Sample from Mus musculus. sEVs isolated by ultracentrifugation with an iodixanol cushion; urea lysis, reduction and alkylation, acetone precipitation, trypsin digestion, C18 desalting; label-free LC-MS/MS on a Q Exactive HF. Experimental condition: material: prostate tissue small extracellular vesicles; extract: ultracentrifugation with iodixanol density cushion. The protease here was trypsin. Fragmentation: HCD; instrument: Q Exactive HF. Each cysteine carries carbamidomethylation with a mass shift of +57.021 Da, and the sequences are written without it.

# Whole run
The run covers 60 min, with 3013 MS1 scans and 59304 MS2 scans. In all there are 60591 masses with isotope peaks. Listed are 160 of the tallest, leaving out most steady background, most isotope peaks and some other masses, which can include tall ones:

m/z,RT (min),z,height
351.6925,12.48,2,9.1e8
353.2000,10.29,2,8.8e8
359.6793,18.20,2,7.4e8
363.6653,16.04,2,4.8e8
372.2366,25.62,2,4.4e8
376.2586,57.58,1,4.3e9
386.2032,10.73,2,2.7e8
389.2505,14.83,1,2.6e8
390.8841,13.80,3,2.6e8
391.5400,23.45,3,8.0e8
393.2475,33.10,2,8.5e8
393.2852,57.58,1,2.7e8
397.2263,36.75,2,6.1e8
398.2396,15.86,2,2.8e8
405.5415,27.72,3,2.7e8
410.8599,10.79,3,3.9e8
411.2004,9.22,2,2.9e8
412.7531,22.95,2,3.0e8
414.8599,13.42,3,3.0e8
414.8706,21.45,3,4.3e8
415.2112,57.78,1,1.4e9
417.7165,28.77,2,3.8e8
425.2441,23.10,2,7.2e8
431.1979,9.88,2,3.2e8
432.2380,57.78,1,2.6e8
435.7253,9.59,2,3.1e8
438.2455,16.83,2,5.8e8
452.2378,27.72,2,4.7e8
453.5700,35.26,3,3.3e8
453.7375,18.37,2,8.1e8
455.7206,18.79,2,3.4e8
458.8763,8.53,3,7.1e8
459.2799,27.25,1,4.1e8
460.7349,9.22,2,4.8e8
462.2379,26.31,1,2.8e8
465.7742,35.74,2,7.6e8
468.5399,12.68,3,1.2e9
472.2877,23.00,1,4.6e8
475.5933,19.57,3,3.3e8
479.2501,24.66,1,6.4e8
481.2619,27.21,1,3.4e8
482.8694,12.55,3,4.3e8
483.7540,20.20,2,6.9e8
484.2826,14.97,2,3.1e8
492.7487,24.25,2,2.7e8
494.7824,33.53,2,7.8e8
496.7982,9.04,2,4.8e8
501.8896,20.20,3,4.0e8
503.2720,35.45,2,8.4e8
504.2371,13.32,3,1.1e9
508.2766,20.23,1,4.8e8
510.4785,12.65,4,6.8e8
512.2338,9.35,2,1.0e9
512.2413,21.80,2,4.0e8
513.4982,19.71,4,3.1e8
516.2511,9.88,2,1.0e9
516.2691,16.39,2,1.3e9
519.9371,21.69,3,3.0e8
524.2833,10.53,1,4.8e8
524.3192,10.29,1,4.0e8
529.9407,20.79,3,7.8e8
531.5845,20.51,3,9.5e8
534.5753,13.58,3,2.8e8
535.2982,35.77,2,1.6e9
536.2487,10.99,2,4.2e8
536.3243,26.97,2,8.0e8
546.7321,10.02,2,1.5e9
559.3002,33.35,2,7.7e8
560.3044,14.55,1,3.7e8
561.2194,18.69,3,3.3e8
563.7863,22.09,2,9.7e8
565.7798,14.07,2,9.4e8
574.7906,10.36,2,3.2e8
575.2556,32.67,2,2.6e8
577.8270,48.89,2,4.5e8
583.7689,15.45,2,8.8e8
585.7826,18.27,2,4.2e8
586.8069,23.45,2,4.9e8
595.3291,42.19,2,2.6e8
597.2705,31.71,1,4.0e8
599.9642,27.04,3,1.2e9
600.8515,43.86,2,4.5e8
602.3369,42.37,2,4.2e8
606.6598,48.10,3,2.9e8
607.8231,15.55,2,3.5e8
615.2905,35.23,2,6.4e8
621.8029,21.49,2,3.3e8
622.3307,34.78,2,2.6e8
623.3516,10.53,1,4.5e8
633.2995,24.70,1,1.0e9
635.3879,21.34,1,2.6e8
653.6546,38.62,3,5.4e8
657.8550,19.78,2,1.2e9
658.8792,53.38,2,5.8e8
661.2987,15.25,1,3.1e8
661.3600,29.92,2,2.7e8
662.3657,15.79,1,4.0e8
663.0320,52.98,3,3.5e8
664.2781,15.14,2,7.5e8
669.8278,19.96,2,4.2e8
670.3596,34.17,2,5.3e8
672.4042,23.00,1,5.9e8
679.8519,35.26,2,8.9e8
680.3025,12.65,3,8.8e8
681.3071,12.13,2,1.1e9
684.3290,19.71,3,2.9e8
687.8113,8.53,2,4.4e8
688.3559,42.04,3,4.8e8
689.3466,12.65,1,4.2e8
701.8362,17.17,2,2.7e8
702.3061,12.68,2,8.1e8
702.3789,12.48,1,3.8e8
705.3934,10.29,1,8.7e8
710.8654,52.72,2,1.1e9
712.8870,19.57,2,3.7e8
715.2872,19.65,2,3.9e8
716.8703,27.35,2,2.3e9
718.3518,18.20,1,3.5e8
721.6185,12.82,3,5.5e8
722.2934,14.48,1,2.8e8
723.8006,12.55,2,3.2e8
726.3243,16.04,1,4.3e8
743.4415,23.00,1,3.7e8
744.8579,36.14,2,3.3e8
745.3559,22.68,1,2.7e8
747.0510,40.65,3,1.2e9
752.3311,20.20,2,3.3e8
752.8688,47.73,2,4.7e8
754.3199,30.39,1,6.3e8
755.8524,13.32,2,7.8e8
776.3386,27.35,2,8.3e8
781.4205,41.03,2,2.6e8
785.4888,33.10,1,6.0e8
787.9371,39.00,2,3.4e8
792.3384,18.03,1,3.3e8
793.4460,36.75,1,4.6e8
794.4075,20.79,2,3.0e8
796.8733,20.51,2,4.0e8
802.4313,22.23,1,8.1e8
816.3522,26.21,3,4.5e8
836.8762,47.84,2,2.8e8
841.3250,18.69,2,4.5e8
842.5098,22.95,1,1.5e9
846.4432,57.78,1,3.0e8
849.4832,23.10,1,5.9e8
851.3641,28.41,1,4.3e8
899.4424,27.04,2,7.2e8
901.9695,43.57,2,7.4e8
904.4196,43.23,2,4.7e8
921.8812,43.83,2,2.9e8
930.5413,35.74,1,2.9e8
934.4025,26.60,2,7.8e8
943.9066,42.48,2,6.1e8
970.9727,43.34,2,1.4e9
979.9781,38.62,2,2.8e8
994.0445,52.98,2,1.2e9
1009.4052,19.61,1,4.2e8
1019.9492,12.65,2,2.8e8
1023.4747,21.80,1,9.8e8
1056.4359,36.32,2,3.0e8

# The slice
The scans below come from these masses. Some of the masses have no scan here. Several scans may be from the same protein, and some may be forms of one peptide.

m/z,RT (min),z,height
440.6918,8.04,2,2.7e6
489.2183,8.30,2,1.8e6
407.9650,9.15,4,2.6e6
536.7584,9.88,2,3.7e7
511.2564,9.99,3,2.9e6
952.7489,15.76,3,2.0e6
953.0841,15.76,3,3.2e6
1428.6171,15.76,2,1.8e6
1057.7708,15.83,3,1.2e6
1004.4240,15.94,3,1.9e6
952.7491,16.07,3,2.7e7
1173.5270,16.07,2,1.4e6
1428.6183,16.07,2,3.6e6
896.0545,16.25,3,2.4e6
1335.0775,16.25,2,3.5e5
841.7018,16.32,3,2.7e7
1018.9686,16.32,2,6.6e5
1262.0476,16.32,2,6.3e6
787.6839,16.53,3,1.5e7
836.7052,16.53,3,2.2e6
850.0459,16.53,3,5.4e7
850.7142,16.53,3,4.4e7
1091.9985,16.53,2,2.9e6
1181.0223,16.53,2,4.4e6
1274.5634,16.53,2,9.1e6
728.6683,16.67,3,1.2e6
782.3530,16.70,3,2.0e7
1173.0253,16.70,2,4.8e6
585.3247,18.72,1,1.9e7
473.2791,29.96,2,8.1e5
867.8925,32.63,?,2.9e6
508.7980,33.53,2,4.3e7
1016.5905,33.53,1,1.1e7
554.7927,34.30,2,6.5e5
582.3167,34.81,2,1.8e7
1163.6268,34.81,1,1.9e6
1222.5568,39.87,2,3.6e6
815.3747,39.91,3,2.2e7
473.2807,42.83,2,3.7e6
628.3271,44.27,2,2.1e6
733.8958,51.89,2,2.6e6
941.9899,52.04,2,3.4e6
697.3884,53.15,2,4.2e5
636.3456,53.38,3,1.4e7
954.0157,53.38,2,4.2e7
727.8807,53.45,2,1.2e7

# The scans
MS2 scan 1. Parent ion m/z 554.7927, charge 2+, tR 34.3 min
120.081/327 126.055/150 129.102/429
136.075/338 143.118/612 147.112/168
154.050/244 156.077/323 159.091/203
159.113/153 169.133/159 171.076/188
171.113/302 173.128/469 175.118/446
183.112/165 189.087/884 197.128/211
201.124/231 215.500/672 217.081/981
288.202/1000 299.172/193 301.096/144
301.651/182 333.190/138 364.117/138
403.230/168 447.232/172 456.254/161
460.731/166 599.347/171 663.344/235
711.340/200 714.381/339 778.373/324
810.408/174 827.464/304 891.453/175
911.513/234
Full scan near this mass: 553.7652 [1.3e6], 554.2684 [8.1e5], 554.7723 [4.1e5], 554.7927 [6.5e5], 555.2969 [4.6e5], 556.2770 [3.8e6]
Rank 1: GLQVTYNWK [high]
Protein: Mucin-2 (Fcgbpl1, E9PVG8)
Interpreted peaks: 143.118 a2; 129.102 y1-H2O; 136.075 imm Y; 171.113 b2; 159.091 imm W; 711.340 y5; 299.172 b3; 810.408 y6; 447.232 y3; 147.112 y1; 460.731 y7-H2O++; 333.190 y2

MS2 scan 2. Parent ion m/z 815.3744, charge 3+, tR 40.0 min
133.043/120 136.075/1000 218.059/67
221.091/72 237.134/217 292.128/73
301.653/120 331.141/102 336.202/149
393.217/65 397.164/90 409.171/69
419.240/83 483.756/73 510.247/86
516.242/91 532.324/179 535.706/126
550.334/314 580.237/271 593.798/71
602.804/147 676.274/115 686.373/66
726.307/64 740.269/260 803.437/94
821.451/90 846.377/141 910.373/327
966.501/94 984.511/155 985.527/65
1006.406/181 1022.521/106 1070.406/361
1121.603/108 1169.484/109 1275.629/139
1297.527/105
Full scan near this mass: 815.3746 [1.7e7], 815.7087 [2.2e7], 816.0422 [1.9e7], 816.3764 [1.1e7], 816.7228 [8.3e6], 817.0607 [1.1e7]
Rank 1: VHVTLPSSYYGAVCGLCGNM[Oxidation]DK [high]
Protein: Mucin-2 (Fcgbpl1, E9PVG8)
Interpreted peaks: 136.075 imm Y; 1070.406 y9; 910.373 y8; 550.334 b5; 580.237 y5; 740.269 y6; 237.134 b2; 1006.406 y9-CH4SO; 532.324 b5-H2O; 984.511 b9; 336.202 b3; 602.804 b11++; 846.377 y8-CH4SO; 1275.629 b12; 535.706 y9++; 133.043 imm C(cam); 676.274 y6-CH4SO; 1169.484 y10; 1297.527 y12; 331.141 int. AVC; 803.437 b8-H2O; 966.501 b9-H2O; 516.242 y5-CH4SO; 821.451 b8; 419.240 b4-H2O; 292.128 int. YGA; 483.756 b9-H2O++; 221.091 int. YG; 593.798 b11-H2O++; 409.171 y3; 218.059 int. CG

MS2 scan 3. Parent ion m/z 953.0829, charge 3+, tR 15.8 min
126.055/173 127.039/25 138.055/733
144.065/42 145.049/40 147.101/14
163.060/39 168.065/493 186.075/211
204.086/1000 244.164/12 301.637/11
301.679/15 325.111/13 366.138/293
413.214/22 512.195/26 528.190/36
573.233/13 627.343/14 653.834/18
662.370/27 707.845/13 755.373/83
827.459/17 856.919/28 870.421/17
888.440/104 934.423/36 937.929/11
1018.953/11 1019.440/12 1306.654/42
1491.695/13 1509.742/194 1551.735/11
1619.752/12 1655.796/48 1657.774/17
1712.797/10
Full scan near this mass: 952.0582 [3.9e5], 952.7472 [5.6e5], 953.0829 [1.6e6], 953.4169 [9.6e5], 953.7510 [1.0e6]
Rank 1: TYNTSITIHEK plus an N-glycan near 1550 Da; its composition is open, taking the precursor as the M+1 isotope peak [fairly high]
Protein: Mucin-2 (Fcgbpl1, E9PVG8)
Interpreted peaks: 204.086 HexNAc; 138.055 HexNAc fragment; 168.065 HexNAc-2H2O; 366.138 HexHexNAc; 186.075 HexNAc-H2O; 1509.742 Y1; 755.373 Y1++; 1655.796 Y1+Fuc; 1306.654 Y0; 144.065 HexNAc fragment; 528.190 Hex2HexNAc; 856.919 Y2++; 512.195 HexHexNAcFuc; 413.214 y3; 653.834 Y0++; 827.459 y7; 627.343 y5; 937.929 Y3++; 1018.953 Y4++; 1712.797 Y2

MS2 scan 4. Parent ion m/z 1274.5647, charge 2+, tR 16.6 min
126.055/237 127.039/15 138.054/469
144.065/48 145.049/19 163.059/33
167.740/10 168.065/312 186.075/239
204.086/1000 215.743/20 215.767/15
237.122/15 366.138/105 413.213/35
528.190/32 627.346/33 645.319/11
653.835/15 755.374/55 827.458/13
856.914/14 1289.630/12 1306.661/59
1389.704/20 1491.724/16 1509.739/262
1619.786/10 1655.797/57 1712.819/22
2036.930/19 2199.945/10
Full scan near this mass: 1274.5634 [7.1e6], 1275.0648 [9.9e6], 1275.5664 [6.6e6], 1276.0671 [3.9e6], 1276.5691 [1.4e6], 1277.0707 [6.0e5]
Rank 1: TYN[Glycan:HexNAc3Hex3Fuc1]TSITIHEK [fairly high]
Protein: Mucin-2 (Fcgbpl1, E9PVG8)
Interpreted peaks: 204.086 HexNAc; 138.054 HexNAc fragment; 168.065 HexNAc-2H2O; 1509.739 Y1; 186.075 HexNAc-H2O; 366.138 HexHexNAc; 1306.661 Y0; 1655.797 Y1+Fuc; 755.374 Y1++; 144.065 HexNAc fragment; 413.213 y3; 627.346 y5; 528.190 Hex2HexNAc; 1712.819 Y2; 2036.930 Y4; 237.122 a2; 653.835 Y0++; 856.914 Y2++; 827.458 y7

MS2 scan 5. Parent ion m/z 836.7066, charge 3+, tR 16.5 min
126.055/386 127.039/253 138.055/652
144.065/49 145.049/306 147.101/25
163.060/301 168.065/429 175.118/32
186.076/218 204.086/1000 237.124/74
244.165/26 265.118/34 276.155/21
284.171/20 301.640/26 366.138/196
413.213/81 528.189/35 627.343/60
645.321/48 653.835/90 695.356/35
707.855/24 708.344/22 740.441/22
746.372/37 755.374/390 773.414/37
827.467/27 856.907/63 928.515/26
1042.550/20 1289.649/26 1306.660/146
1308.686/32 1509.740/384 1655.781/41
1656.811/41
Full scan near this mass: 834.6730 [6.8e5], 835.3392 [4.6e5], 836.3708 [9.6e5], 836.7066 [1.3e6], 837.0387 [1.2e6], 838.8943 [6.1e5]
Rank 1: TYN[Glycan:HexNAc2Hex4Fuc1]TSITIHEK at M+1 [fairly high]
Protein: Mucin-2 (Fcgbpl1, E9PVG8)
Interpreted peaks: 204.086 HexNAc; 138.055 HexNAc fragment; 168.065 HexNAc-2H2O; 755.374 Y1++; 1509.740 Y1; 186.076 HexNAc-H2O; 366.138 HexHexNAc; 1306.660 Y0; 653.835 Y0++; 413.213 y3; 237.124 a2; 856.907 Y2++; 627.343 y5; 144.065 HexNAc fragment; 1655.781 Y1+Fuc; 528.189 Hex2HexNAc; 265.118 b2; 827.467 y7; 928.515 y8; 740.441 y6; 276.155 y2; 1042.550 y9

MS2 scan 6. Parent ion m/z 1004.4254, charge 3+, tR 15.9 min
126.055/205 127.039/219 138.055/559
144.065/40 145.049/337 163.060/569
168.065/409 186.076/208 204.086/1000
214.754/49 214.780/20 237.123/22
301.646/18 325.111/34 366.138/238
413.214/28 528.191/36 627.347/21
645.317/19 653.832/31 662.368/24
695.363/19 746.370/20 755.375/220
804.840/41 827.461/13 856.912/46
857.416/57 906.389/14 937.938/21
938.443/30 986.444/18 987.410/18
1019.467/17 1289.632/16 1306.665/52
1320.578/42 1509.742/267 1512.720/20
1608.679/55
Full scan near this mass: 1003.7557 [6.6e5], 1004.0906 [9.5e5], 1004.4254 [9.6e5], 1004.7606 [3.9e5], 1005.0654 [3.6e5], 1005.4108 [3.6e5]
Rank 1: TYNTSITIHEK with an N-glycan of about 1703 Da, composition not settled, taking the precursor as the M+2 isotope peak [fairly high]
Protein: Mucin-2 (Fcgbpl1, E9PVG8)
Interpreted peaks: 204.086 HexNAc; 138.055 HexNAc fragment; 168.065 HexNAc-2H2O; 1509.742 Y1; 366.138 HexHexNAc; 755.375 Y1++; 186.076 HexNAc-H2O; 857.416 Y2++ 13C; 1306.665 Y0; 856.912 Y2++; 144.065 HexNAc fragment; 528.191 Hex2HexNAc; 653.832 Y0++; 938.443 Y3++ 13C; 413.214 y3; 237.123 a2; 937.938 Y3++; 627.347 y5; 827.461 y7

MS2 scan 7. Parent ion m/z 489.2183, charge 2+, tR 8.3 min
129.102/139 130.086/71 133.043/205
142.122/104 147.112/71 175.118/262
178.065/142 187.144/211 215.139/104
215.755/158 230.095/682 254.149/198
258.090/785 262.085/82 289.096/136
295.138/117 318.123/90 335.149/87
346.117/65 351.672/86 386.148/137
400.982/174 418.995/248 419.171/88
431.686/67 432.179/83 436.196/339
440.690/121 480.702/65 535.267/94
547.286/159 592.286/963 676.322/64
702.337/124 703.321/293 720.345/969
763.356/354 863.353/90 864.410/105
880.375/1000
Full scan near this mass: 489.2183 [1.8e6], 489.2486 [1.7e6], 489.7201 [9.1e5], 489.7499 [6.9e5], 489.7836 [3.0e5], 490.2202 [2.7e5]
Rank 1: PCQGVTCR [high]
Protein: Mucin-2 (Fcgbpl1, E9PVG8)
Interpreted peaks: 880.375 y7; 720.345 y6; 592.286 y5; 258.090 b2; 230.095 a2; 436.196 y3; 703.321 y6-NH3; 175.118 y1; 133.043 imm C(cam); 386.148 b3; 289.096 int. CQ; 702.337 y6-H2O; 440.690 y7++; 535.267 y4; 318.123 y2-NH3; 863.353 y7-NH3; 419.171 y3-NH3; 335.149 y2; 351.672 y6-H2O++; 432.179 y7-NH3++; 262.085 int. TC; 431.686 y7-H2O++; 480.702 p-NH3++; 346.117 int. CQG

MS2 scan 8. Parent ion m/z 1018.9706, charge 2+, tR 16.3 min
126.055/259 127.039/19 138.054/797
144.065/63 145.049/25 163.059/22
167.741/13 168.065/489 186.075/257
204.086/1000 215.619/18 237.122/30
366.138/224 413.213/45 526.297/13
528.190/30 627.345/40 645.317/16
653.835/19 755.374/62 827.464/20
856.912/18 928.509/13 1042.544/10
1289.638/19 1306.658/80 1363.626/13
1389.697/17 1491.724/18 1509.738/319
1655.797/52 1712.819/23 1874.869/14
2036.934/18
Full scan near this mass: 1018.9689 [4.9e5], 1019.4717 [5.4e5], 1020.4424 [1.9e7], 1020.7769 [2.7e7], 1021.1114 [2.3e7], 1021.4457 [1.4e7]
Rank 1: TYNTSITIHEK plus an N-glycan near 730 Da; its composition is open [fairly high]
Protein: Mucin-2 (Fcgbpl1, E9PVG8)
Interpreted peaks: 204.086 HexNAc; 138.054 HexNAc fragment; 168.065 HexNAc-2H2O; 1509.738 Y1; 186.075 HexNAc-H2O; 366.138 HexHexNAc; 1306.658 Y0; 144.065 HexNAc fragment; 755.374 Y1++; 413.213 y3; 627.345 y5; 237.122 a2; 528.190 Hex2HexNAc; 1712.819 Y2; 827.464 y7; 653.835 Y0++; 2036.934 Y4; 856.912 Y2++; 1874.869 Y3; 928.509 y8; 526.297 y4; 1042.544 y9

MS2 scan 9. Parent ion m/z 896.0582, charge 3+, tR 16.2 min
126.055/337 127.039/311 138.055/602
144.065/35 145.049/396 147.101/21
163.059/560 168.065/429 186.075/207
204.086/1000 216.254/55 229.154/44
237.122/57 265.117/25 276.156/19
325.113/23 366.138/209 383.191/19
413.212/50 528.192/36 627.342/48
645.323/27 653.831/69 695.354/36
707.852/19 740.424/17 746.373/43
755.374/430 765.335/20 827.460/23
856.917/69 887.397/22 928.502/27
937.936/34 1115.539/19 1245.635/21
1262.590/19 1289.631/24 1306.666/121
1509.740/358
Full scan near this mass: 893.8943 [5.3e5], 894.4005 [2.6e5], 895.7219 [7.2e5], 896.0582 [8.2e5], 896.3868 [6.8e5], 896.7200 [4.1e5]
Rank 1: TYN[Glycan:HexNAc2Hex6]TSITIHEK at M+1 [fairly high]
Protein: Mucin-2 (Fcgbpl1, E9PVG8)
Interpreted peaks: 204.086 HexNAc; 138.055 HexNAc fragment; 755.374 Y1++; 168.065 HexNAc-2H2O; 1509.740 Y1; 366.138 HexHexNAc; 186.075 HexNAc-H2O; 1306.666 Y0; 856.917 Y2++; 653.831 Y0++; 237.122 a2; 413.212 y3; 627.342 y5; 528.192 Hex2HexNAc; 144.065 HexNAc fragment; 937.936 Y3++; 928.502 y8; 265.117 b2; 827.460 y7; 276.156 y2; 740.424 y6

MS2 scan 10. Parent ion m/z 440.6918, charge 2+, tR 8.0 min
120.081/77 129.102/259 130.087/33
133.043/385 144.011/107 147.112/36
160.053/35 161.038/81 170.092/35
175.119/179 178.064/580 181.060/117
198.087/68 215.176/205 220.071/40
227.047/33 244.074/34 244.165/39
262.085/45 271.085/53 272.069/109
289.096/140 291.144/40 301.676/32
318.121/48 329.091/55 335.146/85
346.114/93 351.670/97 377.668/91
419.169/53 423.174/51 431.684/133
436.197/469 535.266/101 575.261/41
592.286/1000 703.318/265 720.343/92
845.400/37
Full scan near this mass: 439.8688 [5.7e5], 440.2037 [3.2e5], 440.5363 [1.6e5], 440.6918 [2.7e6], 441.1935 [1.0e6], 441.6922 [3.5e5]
Compared with scan 7, this peptide measures about 97.05 Da lighter. Shared peaks include scan 7's y1, y2, y3, y4, y5 and y6. Shifted by that mass: scan 7's b3 to 289.096 (b2 here).
Rank 1: CQGVTCR [high]
Protein: Mucin-2 (Fcgbpl1, E9PVG8)
Interpreted peaks: 592.286 y5; 436.197 y3; 133.043 a1; 703.318 y6-NH3; 175.119 y1; 289.096 b2; 431.684 p-H2O++; 272.069 b2-NH3; 535.266 y4; 351.670 y6-H2O++; 346.114 b3; 720.343 y6; 335.146 y2; 329.091 b3-NH3; 271.085 b2-H2O; 419.169 y3-NH3; 318.121 a3; 262.085 int. TC; 575.261 y5-NH3; 244.074 int. TC-H2O

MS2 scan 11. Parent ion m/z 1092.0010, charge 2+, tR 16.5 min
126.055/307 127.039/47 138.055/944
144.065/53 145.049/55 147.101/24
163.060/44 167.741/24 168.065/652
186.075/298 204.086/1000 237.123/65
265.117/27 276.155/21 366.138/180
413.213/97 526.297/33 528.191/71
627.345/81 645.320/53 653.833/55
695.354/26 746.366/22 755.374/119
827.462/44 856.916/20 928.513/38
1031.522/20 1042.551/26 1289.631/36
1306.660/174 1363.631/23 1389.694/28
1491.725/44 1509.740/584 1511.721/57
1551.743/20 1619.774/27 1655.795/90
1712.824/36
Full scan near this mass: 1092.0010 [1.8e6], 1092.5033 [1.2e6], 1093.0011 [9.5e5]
Rank 1: TYN[Glycan:HexNAc2Hex2Fuc1]TSITIHEK [fairly high]
Protein: Mucin-2 (Fcgbpl1, E9PVG8)
Interpreted peaks: 204.086 HexNAc; 138.055 HexNAc fragment; 168.065 HexNAc-2H2O; 1509.740 Y1; 186.075 HexNAc-H2O; 366.138 HexHexNAc; 1306.660 Y0; 755.374 Y1++; 413.213 y3; 1655.795 Y1+Fuc; 627.345 y5; 528.191 Hex2HexNAc; 237.123 a2; 653.833 Y0++; 144.065 HexNAc fragment; 827.462 y7; 928.513 y8; 1712.824 Y2; 526.297 y4; 265.117 b2; 1042.551 y9; 276.155 y2; 1031.522 b9; 856.916 Y2++

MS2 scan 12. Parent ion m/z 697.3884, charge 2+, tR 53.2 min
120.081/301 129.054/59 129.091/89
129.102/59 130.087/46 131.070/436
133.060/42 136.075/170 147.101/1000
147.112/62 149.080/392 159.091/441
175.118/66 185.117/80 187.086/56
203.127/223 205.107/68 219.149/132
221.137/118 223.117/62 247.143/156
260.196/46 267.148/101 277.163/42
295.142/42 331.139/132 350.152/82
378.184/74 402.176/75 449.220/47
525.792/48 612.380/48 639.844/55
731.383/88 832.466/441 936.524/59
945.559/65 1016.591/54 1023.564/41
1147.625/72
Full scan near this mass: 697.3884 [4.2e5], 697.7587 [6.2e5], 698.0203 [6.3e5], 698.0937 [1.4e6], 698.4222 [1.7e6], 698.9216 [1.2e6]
Rank 1: VFMALPVYLAGGR [fairly high]
Protein: Mucin-2 (Fcgbpl1, E9PVG8)
Interpreted peaks: 832.466 y8; 120.081 imm F; 136.075 imm Y; 247.143 b2; 219.149 a2; 350.152 int. FMA; 378.184 b3; 1147.625 y11; 175.118 y1; 945.559 y9; 1016.591 y10; 449.220 b4

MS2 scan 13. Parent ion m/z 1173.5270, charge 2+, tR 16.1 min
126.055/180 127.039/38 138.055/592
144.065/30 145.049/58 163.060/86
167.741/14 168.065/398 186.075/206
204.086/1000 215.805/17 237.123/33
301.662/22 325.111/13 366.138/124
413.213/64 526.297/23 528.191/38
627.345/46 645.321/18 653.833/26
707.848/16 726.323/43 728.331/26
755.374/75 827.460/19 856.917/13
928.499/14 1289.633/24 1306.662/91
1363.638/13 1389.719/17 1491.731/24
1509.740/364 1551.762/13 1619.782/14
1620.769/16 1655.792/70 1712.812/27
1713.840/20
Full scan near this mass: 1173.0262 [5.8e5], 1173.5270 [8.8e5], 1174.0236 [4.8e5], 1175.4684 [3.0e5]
Rank 1: TYN[Glycan:HexNAc2Hex3Fuc1]TSITIHEK at M+1 [fairly high]
Protein: Mucin-2 (Fcgbpl1, E9PVG8)
Interpreted peaks: 204.086 HexNAc; 138.055 HexNAc fragment; 168.065 HexNAc-2H2O; 1509.740 Y1; 186.075 HexNAc-H2O; 366.138 HexHexNAc; 1306.662 Y0; 755.374 Y1++; 1655.792 Y1+Fuc; 413.213 y3; 627.345 y5; 528.191 Hex2HexNAc; 237.123 a2; 144.065 HexNAc fragment; 1712.812 Y2; 653.833 Y0++; 526.297 y4; 827.460 y7; 928.499 y8; 856.917 Y2++

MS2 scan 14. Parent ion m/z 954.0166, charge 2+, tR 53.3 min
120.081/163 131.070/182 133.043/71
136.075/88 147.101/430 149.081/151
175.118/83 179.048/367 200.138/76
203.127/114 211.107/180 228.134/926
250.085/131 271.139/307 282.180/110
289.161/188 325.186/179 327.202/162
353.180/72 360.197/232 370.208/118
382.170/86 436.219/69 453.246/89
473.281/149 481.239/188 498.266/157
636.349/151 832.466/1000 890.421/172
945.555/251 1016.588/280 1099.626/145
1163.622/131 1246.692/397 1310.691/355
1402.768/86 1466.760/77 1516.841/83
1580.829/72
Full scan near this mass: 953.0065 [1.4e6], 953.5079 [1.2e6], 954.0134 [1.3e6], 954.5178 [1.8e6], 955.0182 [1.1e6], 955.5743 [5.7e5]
Against scan 12, the neutral mass is about 513.26 Da heavier. Shared peaks include that scan's y1, y8, y9 and y10.
Rank 1: VQVNGVFM[Oxidation]ALPVYLAGGR [high]
Protein: Mucin-2 (Fcgbpl1, E9PVG8)
Interpreted peaks: 832.466 y8; 228.134 b2; 1246.692 y12-CH4SO; 1310.691 y12; 271.139 int. VNG; 1016.588 y10; 945.555 y9; 360.197 y4; 481.239 b5-NH3; 289.161 y3; 211.107 b2-NH3; 120.081 imm F; 327.202 b3; 498.266 b5; 636.349 y6; 473.281 y5; 1099.626 y11-CH4SO; 1163.622 y11; 370.208 int. VNGV; 282.180 int. ALP; 136.075 imm Y; 175.118 y1; 200.138 a2; 1580.829 y15

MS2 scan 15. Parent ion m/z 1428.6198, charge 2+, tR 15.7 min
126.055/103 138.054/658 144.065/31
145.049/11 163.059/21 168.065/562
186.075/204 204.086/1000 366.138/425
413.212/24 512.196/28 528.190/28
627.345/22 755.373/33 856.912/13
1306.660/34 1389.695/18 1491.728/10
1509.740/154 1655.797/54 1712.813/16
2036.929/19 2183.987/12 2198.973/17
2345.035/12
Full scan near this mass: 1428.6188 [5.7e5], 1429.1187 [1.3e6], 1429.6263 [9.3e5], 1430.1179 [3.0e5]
Rank 1: TYNTSITIHEK plus an N-glycan near 1550 Da; its composition is open [fairly high]
Protein: Mucin-2 (Fcgbpl1, E9PVG8)
Interpreted peaks: 204.086 HexNAc; 138.054 HexNAc fragment; 168.065 HexNAc-2H2O; 366.138 HexHexNAc; 186.075 HexNAc-H2O; 1509.740 Y1; 1655.797 Y1+Fuc; 1306.660 Y0; 755.373 Y1++; 144.065 HexNAc fragment; 512.196 HexHexNAcFuc; 528.190 Hex2HexNAc; 413.212 y3; 627.345 y5; 2036.929 Y4; 2198.973 Y5; 1712.813 Y2; 856.912 Y2++

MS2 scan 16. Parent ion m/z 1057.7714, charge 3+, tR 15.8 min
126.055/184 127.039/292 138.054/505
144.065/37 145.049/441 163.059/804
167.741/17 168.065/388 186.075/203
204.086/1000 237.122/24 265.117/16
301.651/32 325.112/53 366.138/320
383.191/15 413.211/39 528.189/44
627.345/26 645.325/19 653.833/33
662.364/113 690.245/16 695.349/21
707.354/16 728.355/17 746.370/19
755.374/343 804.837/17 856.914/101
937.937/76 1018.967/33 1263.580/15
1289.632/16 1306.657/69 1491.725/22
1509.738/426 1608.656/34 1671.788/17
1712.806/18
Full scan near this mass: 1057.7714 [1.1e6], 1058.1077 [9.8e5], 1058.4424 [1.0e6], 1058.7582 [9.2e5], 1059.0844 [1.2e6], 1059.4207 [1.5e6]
Rank 1: TYN[Glycan:HexNAc2Hex9]TSITIHEK [fairly high]
Protein: Mucin-2 (Fcgbpl1, E9PVG8)
Interpreted peaks: 204.086 HexNAc; 138.054 HexNAc fragment; 1509.738 Y1; 168.065 HexNAc-2H2O; 755.374 Y1++; 366.138 HexHexNAc; 186.075 HexNAc-H2O; 856.914 Y2++; 937.937 Y3++; 1306.657 Y0; 528.189 Hex2HexNAc; 413.211 y3; 144.065 HexNAc fragment; 653.833 Y0++; 1018.967 Y4++; 627.345 y5; 237.122 a2; 1712.806 Y2; 265.117 b2

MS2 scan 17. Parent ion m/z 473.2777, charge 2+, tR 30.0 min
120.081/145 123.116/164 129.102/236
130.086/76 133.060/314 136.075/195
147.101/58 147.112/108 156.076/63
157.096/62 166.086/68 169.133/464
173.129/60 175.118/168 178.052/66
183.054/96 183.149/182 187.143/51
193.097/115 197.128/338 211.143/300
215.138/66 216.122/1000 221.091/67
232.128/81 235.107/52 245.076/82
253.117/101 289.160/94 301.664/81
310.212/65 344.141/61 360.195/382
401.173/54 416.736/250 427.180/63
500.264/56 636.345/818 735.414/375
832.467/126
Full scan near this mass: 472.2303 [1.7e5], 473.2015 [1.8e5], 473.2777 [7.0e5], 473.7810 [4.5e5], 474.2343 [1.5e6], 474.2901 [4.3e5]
Compared with scan 14, the neutral mass is about 961.48 Da lighter. Recurring here: that scan's y1, y3, y4, y6 and y8.
Rank 1: LPVYLAGGR [high]
Protein: Mucin-2 (Fcgbpl1, E9PVG8)
Interpreted peaks: 636.345 y6; 169.133 int. PV-CO; 360.195 y4; 735.414 y7; 197.128 int. PV; 211.143 b2; 416.736 y8++; 136.075 imm Y; 183.149 a2; 175.118 y1; 832.467 y8; 289.160 y3; 310.212 b3

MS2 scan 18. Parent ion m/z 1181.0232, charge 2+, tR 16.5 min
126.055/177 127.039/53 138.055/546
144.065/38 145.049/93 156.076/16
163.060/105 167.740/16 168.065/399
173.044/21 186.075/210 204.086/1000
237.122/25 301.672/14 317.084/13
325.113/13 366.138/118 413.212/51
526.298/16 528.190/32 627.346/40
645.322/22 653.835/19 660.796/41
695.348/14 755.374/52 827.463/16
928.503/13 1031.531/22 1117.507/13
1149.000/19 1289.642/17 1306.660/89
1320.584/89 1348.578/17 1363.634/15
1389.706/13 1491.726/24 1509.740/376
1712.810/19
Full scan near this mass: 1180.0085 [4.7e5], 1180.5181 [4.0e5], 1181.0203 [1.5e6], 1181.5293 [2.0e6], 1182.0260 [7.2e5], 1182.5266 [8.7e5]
Rank 1: TYN[Glycan:HexNAc2Hex4]TSITIHEK [fairly high]
Protein: Mucin-2 (Fcgbpl1, E9PVG8)
Interpreted peaks: 204.086 HexNAc; 138.055 HexNAc fragment; 168.065 HexNAc-2H2O; 1509.740 Y1; 186.075 HexNAc-H2O; 366.138 HexHexNAc; 1306.660 Y0; 755.374 Y1++; 413.212 y3; 627.346 y5; 144.065 HexNAc fragment; 528.190 Hex2HexNAc; 237.122 a2; 1031.531 b9; 1712.810 Y2; 653.835 Y0++; 827.463 y7; 526.298 y4; 928.503 y8

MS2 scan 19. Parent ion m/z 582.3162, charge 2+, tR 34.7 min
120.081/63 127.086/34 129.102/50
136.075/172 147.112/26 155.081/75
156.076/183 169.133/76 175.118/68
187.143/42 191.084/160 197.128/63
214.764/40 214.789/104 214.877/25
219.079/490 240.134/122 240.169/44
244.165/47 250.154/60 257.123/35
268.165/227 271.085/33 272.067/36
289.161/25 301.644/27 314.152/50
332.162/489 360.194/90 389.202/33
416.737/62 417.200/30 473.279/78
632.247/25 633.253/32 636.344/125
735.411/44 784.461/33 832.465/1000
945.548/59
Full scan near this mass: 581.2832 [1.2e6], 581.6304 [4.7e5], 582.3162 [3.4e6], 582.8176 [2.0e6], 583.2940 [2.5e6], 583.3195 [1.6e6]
Against scan 14, this peptide measures about 743.40 Da lighter. Recurring here: scan 14's y1, y3, y4, y5, y6, y8 and y9.
Rank 1: M[Oxidation]ALPVYLAGGR [high]
Protein: Mucin-2 (Fcgbpl1, E9PVG8)
Interpreted peaks: 832.465 y8; 219.079 b2; 332.162 b3; 268.165 b3-CH4SO; 136.075 imm Y; 191.084 a2; 636.344 y6; 360.194 y4; 473.279 y5; 169.133 int. PV-CO; 155.081 b2-CH4SO; 175.118 y1; 197.128 int. PV; 416.737 y8++; 945.548 y9; 314.152 b3-H2O; 735.411 y7; 289.161 y3

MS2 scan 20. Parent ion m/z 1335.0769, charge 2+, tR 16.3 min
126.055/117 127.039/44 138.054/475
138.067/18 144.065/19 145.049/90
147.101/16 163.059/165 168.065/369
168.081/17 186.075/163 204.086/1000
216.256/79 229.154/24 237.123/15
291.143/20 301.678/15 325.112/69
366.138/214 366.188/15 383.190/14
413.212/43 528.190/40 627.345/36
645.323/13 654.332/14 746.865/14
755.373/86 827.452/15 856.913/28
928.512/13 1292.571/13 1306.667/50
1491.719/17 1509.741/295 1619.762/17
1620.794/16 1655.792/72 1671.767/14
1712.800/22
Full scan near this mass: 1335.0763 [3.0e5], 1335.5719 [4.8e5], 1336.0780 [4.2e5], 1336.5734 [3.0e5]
Rank 1: TYN[Glycan:HexNAc2Hex5Fuc1]TSITIHEK [fairly high]
Protein: Mucin-2 (Fcgbpl1, E9PVG8)
Interpreted peaks: 204.086 HexNAc; 138.054 HexNAc fragment; 168.065 HexNAc-2H2O; 1509.741 Y1; 366.138 HexHexNAc; 186.075 HexNAc-H2O; 755.373 Y1++; 1655.792 Y1+Fuc; 1306.667 Y0; 413.212 y3; 528.190 Hex2HexNAc; 627.345 y5; 856.913 Y2++; 1712.800 Y2; 144.065 HexNAc fragment; 827.452 y7; 237.123 a2; 928.512 y8

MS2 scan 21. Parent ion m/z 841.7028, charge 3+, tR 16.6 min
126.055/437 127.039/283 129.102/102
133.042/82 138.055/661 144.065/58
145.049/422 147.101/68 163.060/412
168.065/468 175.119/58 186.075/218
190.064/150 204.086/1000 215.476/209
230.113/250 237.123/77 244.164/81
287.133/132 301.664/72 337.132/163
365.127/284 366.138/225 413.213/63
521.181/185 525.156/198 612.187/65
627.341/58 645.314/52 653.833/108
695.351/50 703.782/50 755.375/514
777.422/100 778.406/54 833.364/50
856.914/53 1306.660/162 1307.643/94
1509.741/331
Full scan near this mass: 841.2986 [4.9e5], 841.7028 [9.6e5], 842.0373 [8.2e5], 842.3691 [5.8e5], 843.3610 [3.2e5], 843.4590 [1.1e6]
Rank 1: TYN[Glycan:HexNAc2Hex5]TSITIHEK [fairly high]
Protein: Mucin-2 (Fcgbpl1, E9PVG8)
Interpreted peaks: 204.086 HexNAc; 138.055 HexNAc fragment; 755.375 Y1++; 168.065 HexNAc-2H2O; 1509.741 Y1; 366.138 HexHexNAc; 186.075 HexNAc-H2O; 1306.660 Y0; 653.833 Y0++; 129.102 y1-H2O; 237.123 a2; 413.213 y3; 144.065 HexNAc fragment; 627.341 y5; 856.914 Y2++

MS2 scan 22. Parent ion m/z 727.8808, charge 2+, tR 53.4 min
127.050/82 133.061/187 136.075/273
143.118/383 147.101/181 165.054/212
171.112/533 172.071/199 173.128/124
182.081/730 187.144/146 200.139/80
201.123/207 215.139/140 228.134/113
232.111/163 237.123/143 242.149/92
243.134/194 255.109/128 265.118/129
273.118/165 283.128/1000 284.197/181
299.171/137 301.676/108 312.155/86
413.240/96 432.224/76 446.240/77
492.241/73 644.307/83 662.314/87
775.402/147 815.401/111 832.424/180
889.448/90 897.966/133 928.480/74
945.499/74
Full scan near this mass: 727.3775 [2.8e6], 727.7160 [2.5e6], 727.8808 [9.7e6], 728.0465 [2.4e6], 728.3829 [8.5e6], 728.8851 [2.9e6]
Rank 1: AVLETNFGLQVTY [high]
Protein: Mucin-2 (Fcgbpl1, E9PVG8)
Interpreted peaks: 283.128 y2; 182.081 y1; 171.112 b2; 143.118 a2; 136.075 imm Y; 201.123 int. VT; 243.134 int. LE; 284.197 b3; 832.424 b8; 775.402 b7; 215.139 int. LE-CO; 299.171 int. GLQ; 265.118 y2-H2O; 173.128 int. VT-CO; 228.134 int. QV; 815.401 b8-NH3; 413.240 b4; 242.149 int. LQ; 200.139 int. QV-CO; 446.240 int. FGLQ; 432.224 int. NFGL; 928.480 b9-NH3; 945.499 b9; 492.241 y4-H2O

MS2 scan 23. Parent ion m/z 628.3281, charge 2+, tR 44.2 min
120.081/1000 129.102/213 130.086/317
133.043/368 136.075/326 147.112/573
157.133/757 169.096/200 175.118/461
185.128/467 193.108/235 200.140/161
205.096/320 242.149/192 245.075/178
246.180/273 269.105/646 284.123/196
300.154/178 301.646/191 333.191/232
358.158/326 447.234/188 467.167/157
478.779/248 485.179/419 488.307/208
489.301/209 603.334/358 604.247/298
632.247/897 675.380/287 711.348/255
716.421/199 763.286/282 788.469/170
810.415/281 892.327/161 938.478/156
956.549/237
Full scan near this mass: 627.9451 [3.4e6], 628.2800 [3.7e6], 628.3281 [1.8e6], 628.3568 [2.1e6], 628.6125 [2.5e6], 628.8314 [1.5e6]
Compared with scan 1, this peptide measures about 147.07 Da heavier. Shared peaks include that scan's y1, y2, y3, y5 and y6.
Rank 1: FGLQVTYNWK [high]
Protein: Mucin-2 (Fcgbpl1, E9PVG8)
Interpreted peaks: 120.081 imm F; 147.112 y1; 136.075 imm Y; 205.096 b2; 130.086 y1-NH3; 810.415 y6; 711.348 y5; 333.191 y2; 129.102 y1-H2O; 447.234 y3; 938.478 y7

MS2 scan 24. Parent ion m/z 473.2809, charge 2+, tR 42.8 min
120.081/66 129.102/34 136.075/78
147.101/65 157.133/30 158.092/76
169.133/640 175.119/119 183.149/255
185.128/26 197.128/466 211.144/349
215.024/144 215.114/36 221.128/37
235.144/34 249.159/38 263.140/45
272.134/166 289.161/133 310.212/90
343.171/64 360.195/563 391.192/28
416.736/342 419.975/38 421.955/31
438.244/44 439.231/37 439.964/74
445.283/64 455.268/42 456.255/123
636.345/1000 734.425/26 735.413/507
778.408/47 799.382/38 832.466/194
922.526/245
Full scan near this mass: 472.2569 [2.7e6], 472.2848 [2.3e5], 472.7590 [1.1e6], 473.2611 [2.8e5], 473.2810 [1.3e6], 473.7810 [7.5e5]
Same precursor as scan 17, but 13 min later. The peaks in common include scan 17's b3, y1, y3, y4, y6, y7, y8 and y8++.
Rank 1: LPVYLAGGR [high]
Protein: Mucin-2 (Fcgbpl1, E9PVG8)
Interpreted peaks: 636.345 y6; 169.133 int. PV-CO; 360.195 y4; 735.413 y7; 197.128 int. PV; 211.144 b2; 416.736 y8++; 183.149 a2; 832.466 y8; 272.134 y3-NH3; 289.161 y3; 456.255 y5-NH3; 175.119 y1; 310.212 b3; 136.075 imm Y; 158.092 y1-NH3; 343.171 y4-NH3; 263.140 int. VY; 455.268 b4-H2O; 215.114 y2-NH3; 235.144 int. VY-CO; 157.133 int. LA-CO; 185.128 int. LA

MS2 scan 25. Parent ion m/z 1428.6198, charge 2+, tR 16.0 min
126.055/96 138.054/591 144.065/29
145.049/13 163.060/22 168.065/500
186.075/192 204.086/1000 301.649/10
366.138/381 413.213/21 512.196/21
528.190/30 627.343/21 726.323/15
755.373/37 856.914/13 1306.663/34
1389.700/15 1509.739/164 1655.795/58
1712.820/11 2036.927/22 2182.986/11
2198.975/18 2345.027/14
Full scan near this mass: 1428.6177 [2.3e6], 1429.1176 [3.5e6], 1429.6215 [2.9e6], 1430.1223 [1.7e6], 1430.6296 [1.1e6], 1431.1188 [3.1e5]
Rank 1: TYNTSITIHEK, glycosylated (about 1550 Da of glycan, composition uncertain) [fairly high]
Protein: Mucin-2 (Fcgbpl1, E9PVG8)
Interpreted peaks: 204.086 HexNAc; 138.054 HexNAc fragment; 168.065 HexNAc-2H2O; 366.138 HexHexNAc; 186.075 HexNAc-H2O; 1509.739 Y1; 1655.795 Y1+Fuc; 755.373 Y1++; 1306.663 Y0; 528.190 Hex2HexNAc; 144.065 HexNAc fragment; 2036.927 Y4; 512.196 HexHexNAcFuc; 413.213 y3; 627.343 y5; 2198.975 Y5; 856.914 Y2++; 1712.820 Y2

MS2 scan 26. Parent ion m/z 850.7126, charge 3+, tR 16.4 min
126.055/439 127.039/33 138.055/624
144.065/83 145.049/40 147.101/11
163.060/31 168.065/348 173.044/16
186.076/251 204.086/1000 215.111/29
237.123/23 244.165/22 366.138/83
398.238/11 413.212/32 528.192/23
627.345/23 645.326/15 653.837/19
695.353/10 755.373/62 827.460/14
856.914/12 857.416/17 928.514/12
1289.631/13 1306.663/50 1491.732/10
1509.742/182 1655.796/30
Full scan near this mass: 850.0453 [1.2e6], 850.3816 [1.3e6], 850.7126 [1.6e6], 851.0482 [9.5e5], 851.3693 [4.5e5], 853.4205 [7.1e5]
Rank 1: TYN[Glycan:HexNAc3Hex3Fuc1]TSITIHEK at M+2 [fairly high]
Protein: Mucin-2 (Fcgbpl1, E9PVG8)
Interpreted peaks: 204.086 HexNAc; 138.055 HexNAc fragment; 168.065 HexNAc-2H2O; 186.076 HexNAc-H2O; 1509.742 Y1; 144.065 HexNAc fragment; 366.138 HexHexNAc; 755.373 Y1++; 1306.663 Y0; 413.212 y3; 1655.796 Y1+Fuc; 237.123 a2; 627.345 y5; 528.192 Hex2HexNAc; 653.837 Y0++; 857.416 Y2++ 13C; 827.460 y7; 928.514 y8; 856.914 Y2++

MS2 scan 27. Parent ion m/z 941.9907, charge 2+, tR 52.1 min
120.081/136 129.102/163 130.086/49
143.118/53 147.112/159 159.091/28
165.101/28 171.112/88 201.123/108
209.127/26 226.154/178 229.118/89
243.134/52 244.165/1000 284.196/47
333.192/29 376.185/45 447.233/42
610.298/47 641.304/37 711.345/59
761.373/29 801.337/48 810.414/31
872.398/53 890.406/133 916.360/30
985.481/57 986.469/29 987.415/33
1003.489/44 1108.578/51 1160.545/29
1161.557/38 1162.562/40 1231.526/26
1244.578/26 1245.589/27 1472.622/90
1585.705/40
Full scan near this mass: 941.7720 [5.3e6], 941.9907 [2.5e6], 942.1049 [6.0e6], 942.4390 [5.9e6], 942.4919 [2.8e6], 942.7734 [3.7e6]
Relative to scan 22, the neutral mass is about 428.22 Da heavier. Recurring here: that scan's b2 and b3. Shifted by that mass: that scan's y1 to 610.298 (y4 here), y2 to 711.345 (y5 here).
Rank 1: AVLETNFGLQVTYNWK [high]
Protein: Mucin-2 (Fcgbpl1, E9PVG8)
Interpreted peaks: 129.102 y1-H2O; 147.112 y1; 120.081 imm F; 171.112 b2; 711.345 y5; 143.118 a2; 1108.578 y9; 130.086 y1-NH3; 610.298 y4; 284.196 b3; 447.233 y3; 810.414 y6; 333.192 y2; 159.091 imm W

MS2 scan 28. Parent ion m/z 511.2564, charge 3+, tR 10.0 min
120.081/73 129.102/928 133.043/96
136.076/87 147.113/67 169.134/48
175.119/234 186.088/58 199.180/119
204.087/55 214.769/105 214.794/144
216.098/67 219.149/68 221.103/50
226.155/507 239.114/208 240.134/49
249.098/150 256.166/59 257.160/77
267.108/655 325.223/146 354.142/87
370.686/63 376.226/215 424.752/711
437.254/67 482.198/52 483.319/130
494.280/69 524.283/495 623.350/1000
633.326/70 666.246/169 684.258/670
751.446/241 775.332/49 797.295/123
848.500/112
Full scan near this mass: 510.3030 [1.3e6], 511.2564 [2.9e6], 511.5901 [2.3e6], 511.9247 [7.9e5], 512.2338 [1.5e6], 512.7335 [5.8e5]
Rank 1: HESQSDPKVSYVR [high]
Protein: Mucin-2 (Fcgbpl1, E9PVG8)
Interpreted peaks: 623.350 y5; 424.752 y7++; 684.258 b6; 267.108 b2; 226.155 int. PK; 524.283 y4; 751.446 y6; 175.119 y1; 376.226 y6++; 239.114 a2; 666.246 b6-H2O; 249.098 b2-H2O; 325.223 int. PKV; 848.500 y7; 354.142 b3; 136.076 imm Y; 257.160 y2-NH3; 633.326 y11++; 437.254 y3; 216.098 int. SQ; 482.198 b4

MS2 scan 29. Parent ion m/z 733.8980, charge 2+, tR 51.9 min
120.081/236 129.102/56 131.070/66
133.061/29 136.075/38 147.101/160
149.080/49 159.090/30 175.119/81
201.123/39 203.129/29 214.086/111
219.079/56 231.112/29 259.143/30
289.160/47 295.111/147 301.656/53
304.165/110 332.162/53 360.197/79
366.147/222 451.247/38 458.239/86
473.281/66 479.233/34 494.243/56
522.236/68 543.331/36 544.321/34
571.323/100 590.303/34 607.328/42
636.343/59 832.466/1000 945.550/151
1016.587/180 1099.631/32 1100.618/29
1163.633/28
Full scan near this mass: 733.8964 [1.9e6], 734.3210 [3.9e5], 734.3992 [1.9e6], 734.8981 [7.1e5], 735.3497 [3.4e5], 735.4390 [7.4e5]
Compared with scan 19, the neutral mass is about 303.16 Da heavier. Recurring here: that scan's y1, y3, y4, y5, y6, y8 and y9. Shifted by that mass: that scan's b2 to 522.236 (b5 here).
Rank 1: GVFM[Oxidation]ALPVYLAGGR [high]
Protein: Mucin-2 (Fcgbpl1, E9PVG8)
Interpreted peaks: 832.466 y8; 120.081 imm F; 366.147 int. FM[Oxidation]A; 1016.587 y10; 945.550 y9; 295.111 int. FM[Oxidation]; 304.165 b3; 571.323 b6-CH4SO; 458.239 b5-CH4SO; 175.119 y1; 360.197 y4; 522.236 b5; 473.281 y5; 636.343 y6; 219.079 int. M[Oxidation]A; 494.243 a5; 129.102 a2; 332.162 int. M[Oxidation]AL; 289.160 y3; 136.075 imm Y; 479.233 int. FM[Oxidation]AL; 1163.633 y11

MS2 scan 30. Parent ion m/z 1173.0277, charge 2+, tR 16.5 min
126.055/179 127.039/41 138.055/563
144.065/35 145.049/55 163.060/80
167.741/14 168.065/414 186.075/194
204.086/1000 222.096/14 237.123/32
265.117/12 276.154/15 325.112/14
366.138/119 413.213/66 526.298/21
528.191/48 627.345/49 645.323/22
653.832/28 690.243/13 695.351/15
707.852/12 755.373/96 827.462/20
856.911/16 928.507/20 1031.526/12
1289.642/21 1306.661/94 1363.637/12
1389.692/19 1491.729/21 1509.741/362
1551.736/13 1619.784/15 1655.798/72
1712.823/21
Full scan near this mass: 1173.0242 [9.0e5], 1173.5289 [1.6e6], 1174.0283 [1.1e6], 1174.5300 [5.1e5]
Rank 1: TYN[Glycan:HexNAc2Hex3Fuc1]TSITIHEK [fairly high]
Protein: Mucin-2 (Fcgbpl1, E9PVG8)
Interpreted peaks: 204.086 HexNAc; 138.055 HexNAc fragment; 168.065 HexNAc-2H2O; 1509.741 Y1; 186.075 HexNAc-H2O; 366.138 HexHexNAc; 755.373 Y1++; 1306.661 Y0; 1655.798 Y1+Fuc; 413.213 y3; 627.345 y5; 528.191 Hex2HexNAc; 144.065 HexNAc fragment; 237.123 a2; 653.832 Y0++; 1712.823 Y2; 526.298 y4; 827.462 y7; 928.507 y8; 856.911 Y2++; 276.154 y2; 265.117 b2

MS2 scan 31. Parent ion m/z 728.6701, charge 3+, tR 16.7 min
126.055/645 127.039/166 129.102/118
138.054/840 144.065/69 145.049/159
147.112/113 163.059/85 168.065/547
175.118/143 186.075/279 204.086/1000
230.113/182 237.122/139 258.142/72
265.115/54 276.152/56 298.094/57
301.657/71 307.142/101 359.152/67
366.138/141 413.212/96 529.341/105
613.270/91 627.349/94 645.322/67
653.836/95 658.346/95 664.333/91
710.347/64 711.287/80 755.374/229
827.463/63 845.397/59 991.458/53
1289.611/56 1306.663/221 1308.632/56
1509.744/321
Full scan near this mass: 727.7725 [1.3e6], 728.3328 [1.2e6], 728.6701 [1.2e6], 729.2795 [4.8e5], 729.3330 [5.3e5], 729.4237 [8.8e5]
Rank 1: TYNTSITIHEK, glycosylated (about 876 Da of glycan, composition uncertain), taking the precursor as the M+1 isotope peak [fairly high]
Protein: Mucin-2 (Fcgbpl1, E9PVG8)
Interpreted peaks: 204.086 HexNAc; 138.054 HexNAc fragment; 168.065 HexNAc-2H2O; 1509.744 Y1; 186.075 HexNAc-H2O; 755.374 Y1++; 1306.663 Y0; 366.138 HexHexNAc; 237.122 a2; 129.102 y1-H2O; 147.112 y1; 413.212 y3; 653.836 Y0++; 627.349 y5; 258.142 y2-H2O; 144.065 HexNAc fragment; 827.463 y7; 276.152 y2; 265.115 b2

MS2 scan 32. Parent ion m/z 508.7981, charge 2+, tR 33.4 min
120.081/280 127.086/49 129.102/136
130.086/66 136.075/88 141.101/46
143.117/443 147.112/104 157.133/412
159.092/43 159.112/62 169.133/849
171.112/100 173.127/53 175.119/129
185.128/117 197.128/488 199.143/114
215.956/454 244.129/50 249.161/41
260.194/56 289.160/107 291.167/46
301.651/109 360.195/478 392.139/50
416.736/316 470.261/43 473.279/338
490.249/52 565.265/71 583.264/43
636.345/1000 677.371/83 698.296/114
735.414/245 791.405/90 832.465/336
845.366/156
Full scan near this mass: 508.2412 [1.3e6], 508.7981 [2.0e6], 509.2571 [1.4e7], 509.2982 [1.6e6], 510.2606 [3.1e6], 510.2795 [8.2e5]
Against scan 24, the neutral mass is about 71.03 Da heavier. The peaks in common include scan 24's y1, y3, y4, y6, y7, y8 and y8++.
Rank 1: ALPVYLAGGR [high]
Protein: Mucin-2 (Fcgbpl1, E9PVG8)
Interpreted peaks: 636.345 y6; 169.133 int. PV-CO; 197.128 int. PV; 360.195 y4; 157.133 a2; 473.279 y5; 832.465 y8; 416.736 y8++; 735.414 y7; 175.119 y1; 185.128 b2; 289.160 y3; 136.075 imm Y

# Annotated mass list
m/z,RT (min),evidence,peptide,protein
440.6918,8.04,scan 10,CQGVTCR,Fcgbpl1
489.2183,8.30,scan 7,PCQGVTCR,Fcgbpl1
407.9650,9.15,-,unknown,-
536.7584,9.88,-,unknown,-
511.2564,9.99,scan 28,HESQSDPKVSYVR,Fcgbpl1
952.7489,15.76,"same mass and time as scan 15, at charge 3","TYNTSITIHEK, glycosylated (about 1550 Da of glycan, composition uncertain)",Fcgbpl1
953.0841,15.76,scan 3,"TYNTSITIHEK carrying about 1550 Da of N-glycan of unsettled composition, taking the precursor as the M+1 isotope peak",Fcgbpl1
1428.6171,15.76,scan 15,TYNTSITIHEK plus an N-glycan near 1550 Da; its composition is open,Fcgbpl1
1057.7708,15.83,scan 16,TYN[Glycan:HexNAc2Hex9]TSITIHEK,Fcgbpl1
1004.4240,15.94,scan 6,"TYNTSITIHEK, glycosylated (about 1703 Da of glycan, composition uncertain), taking the precursor as the M+2 isotope peak",Fcgbpl1
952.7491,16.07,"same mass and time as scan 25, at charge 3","TYNTSITIHEK, glycosylated (about 1550 Da of glycan, composition uncertain)",Fcgbpl1
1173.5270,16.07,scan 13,TYN[Glycan:HexNAc2Hex3Fuc1]TSITIHEK at M+1,Fcgbpl1
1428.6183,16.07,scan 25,TYNTSITIHEK carrying about 1550 Da of N-glycan of unsettled composition,Fcgbpl1
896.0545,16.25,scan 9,TYN[Glycan:HexNAc2Hex6]TSITIHEK at M+1,Fcgbpl1
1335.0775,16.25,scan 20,TYN[Glycan:HexNAc2Hex5Fuc1]TSITIHEK,Fcgbpl1
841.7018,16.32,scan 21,TYN[Glycan:HexNAc2Hex5]TSITIHEK,Fcgbpl1
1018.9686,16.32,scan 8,TYNTSITIHEK plus an N-glycan near 730 Da; its composition is open,Fcgbpl1
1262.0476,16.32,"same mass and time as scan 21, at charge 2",TYN[Glycan:HexNAc2Hex5]TSITIHEK,Fcgbpl1
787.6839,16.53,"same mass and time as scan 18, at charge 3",TYN[Glycan:HexNAc2Hex4]TSITIHEK,Fcgbpl1
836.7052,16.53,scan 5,TYN[Glycan:HexNAc2Hex4Fuc1]TSITIHEK at M+1,Fcgbpl1
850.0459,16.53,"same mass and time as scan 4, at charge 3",TYN[Glycan:HexNAc3Hex3Fuc1]TSITIHEK,Fcgbpl1
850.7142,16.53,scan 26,TYN[Glycan:HexNAc3Hex3Fuc1]TSITIHEK at M+2,Fcgbpl1
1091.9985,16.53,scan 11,TYN[Glycan:HexNAc2Hex2Fuc1]TSITIHEK,Fcgbpl1
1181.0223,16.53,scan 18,TYN[Glycan:HexNAc2Hex4]TSITIHEK,Fcgbpl1
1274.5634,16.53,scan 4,TYN[Glycan:HexNAc3Hex3Fuc1]TSITIHEK,Fcgbpl1
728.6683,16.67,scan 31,"TYNTSITIHEK carrying about 876 Da of N-glycan of unsettled composition, taking the precursor as the M+1 isotope peak",Fcgbpl1
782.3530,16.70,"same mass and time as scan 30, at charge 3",TYN[Glycan:HexNAc2Hex3Fuc1]TSITIHEK,Fcgbpl1
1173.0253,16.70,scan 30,TYN[Glycan:HexNAc2Hex3Fuc1]TSITIHEK,Fcgbpl1
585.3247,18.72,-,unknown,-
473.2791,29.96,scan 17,LPVYLAGGR,Fcgbpl1
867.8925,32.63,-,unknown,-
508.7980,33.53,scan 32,ALPVYLAGGR,Fcgbpl1
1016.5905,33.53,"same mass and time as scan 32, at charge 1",ALPVYLAGGR,Fcgbpl1
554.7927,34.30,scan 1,GLQVTYNWK,Fcgbpl1
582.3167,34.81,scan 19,M[Oxidation]ALPVYLAGGR,Fcgbpl1
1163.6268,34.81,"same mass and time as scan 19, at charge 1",M[Oxidation]ALPVYLAGGR,Fcgbpl1
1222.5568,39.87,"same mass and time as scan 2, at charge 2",VHVTLPSSYYGAVCGLCGNM[Oxidation]DK,Fcgbpl1
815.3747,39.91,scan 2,VHVTLPSSYYGAVCGLCGNM[Oxidation]DK,Fcgbpl1
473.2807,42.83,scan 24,LPVYLAGGR,Fcgbpl1
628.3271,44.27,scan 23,FGLQVTYNWK,Fcgbpl1
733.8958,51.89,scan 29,GVFM[Oxidation]ALPVYLAGGR,Fcgbpl1
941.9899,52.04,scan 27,AVLETNFGLQVTYNWK,Fcgbpl1
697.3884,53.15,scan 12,VFMALPVYLAGGR,Fcgbpl1
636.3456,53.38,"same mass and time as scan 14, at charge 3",VQVNGVFM[Oxidation]ALPVYLAGGR,Fcgbpl1
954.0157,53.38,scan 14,VQVNGVFM[Oxidation]ALPVYLAGGR,Fcgbpl1
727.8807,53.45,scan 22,AVLETNFGLQVTY,Fcgbpl1

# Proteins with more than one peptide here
- Scans 1, 2, 3, 4, 5, 6, 7, 8, 9, 10, 11, 12, 13, 14, 15, 16, 17, 18, 19, 20, 21, 22, 23, 24, 25, 26, 27, 28, 29, 30, 31 and 32: 15 peptides of Mucin-2 (Fcgbpl1, E9PVG8). These scans cover residues 1223-1230, 1300-1312, 1318-1328, 1333-1350, 1360-1375 and 1378-1399 of its 2581 residues.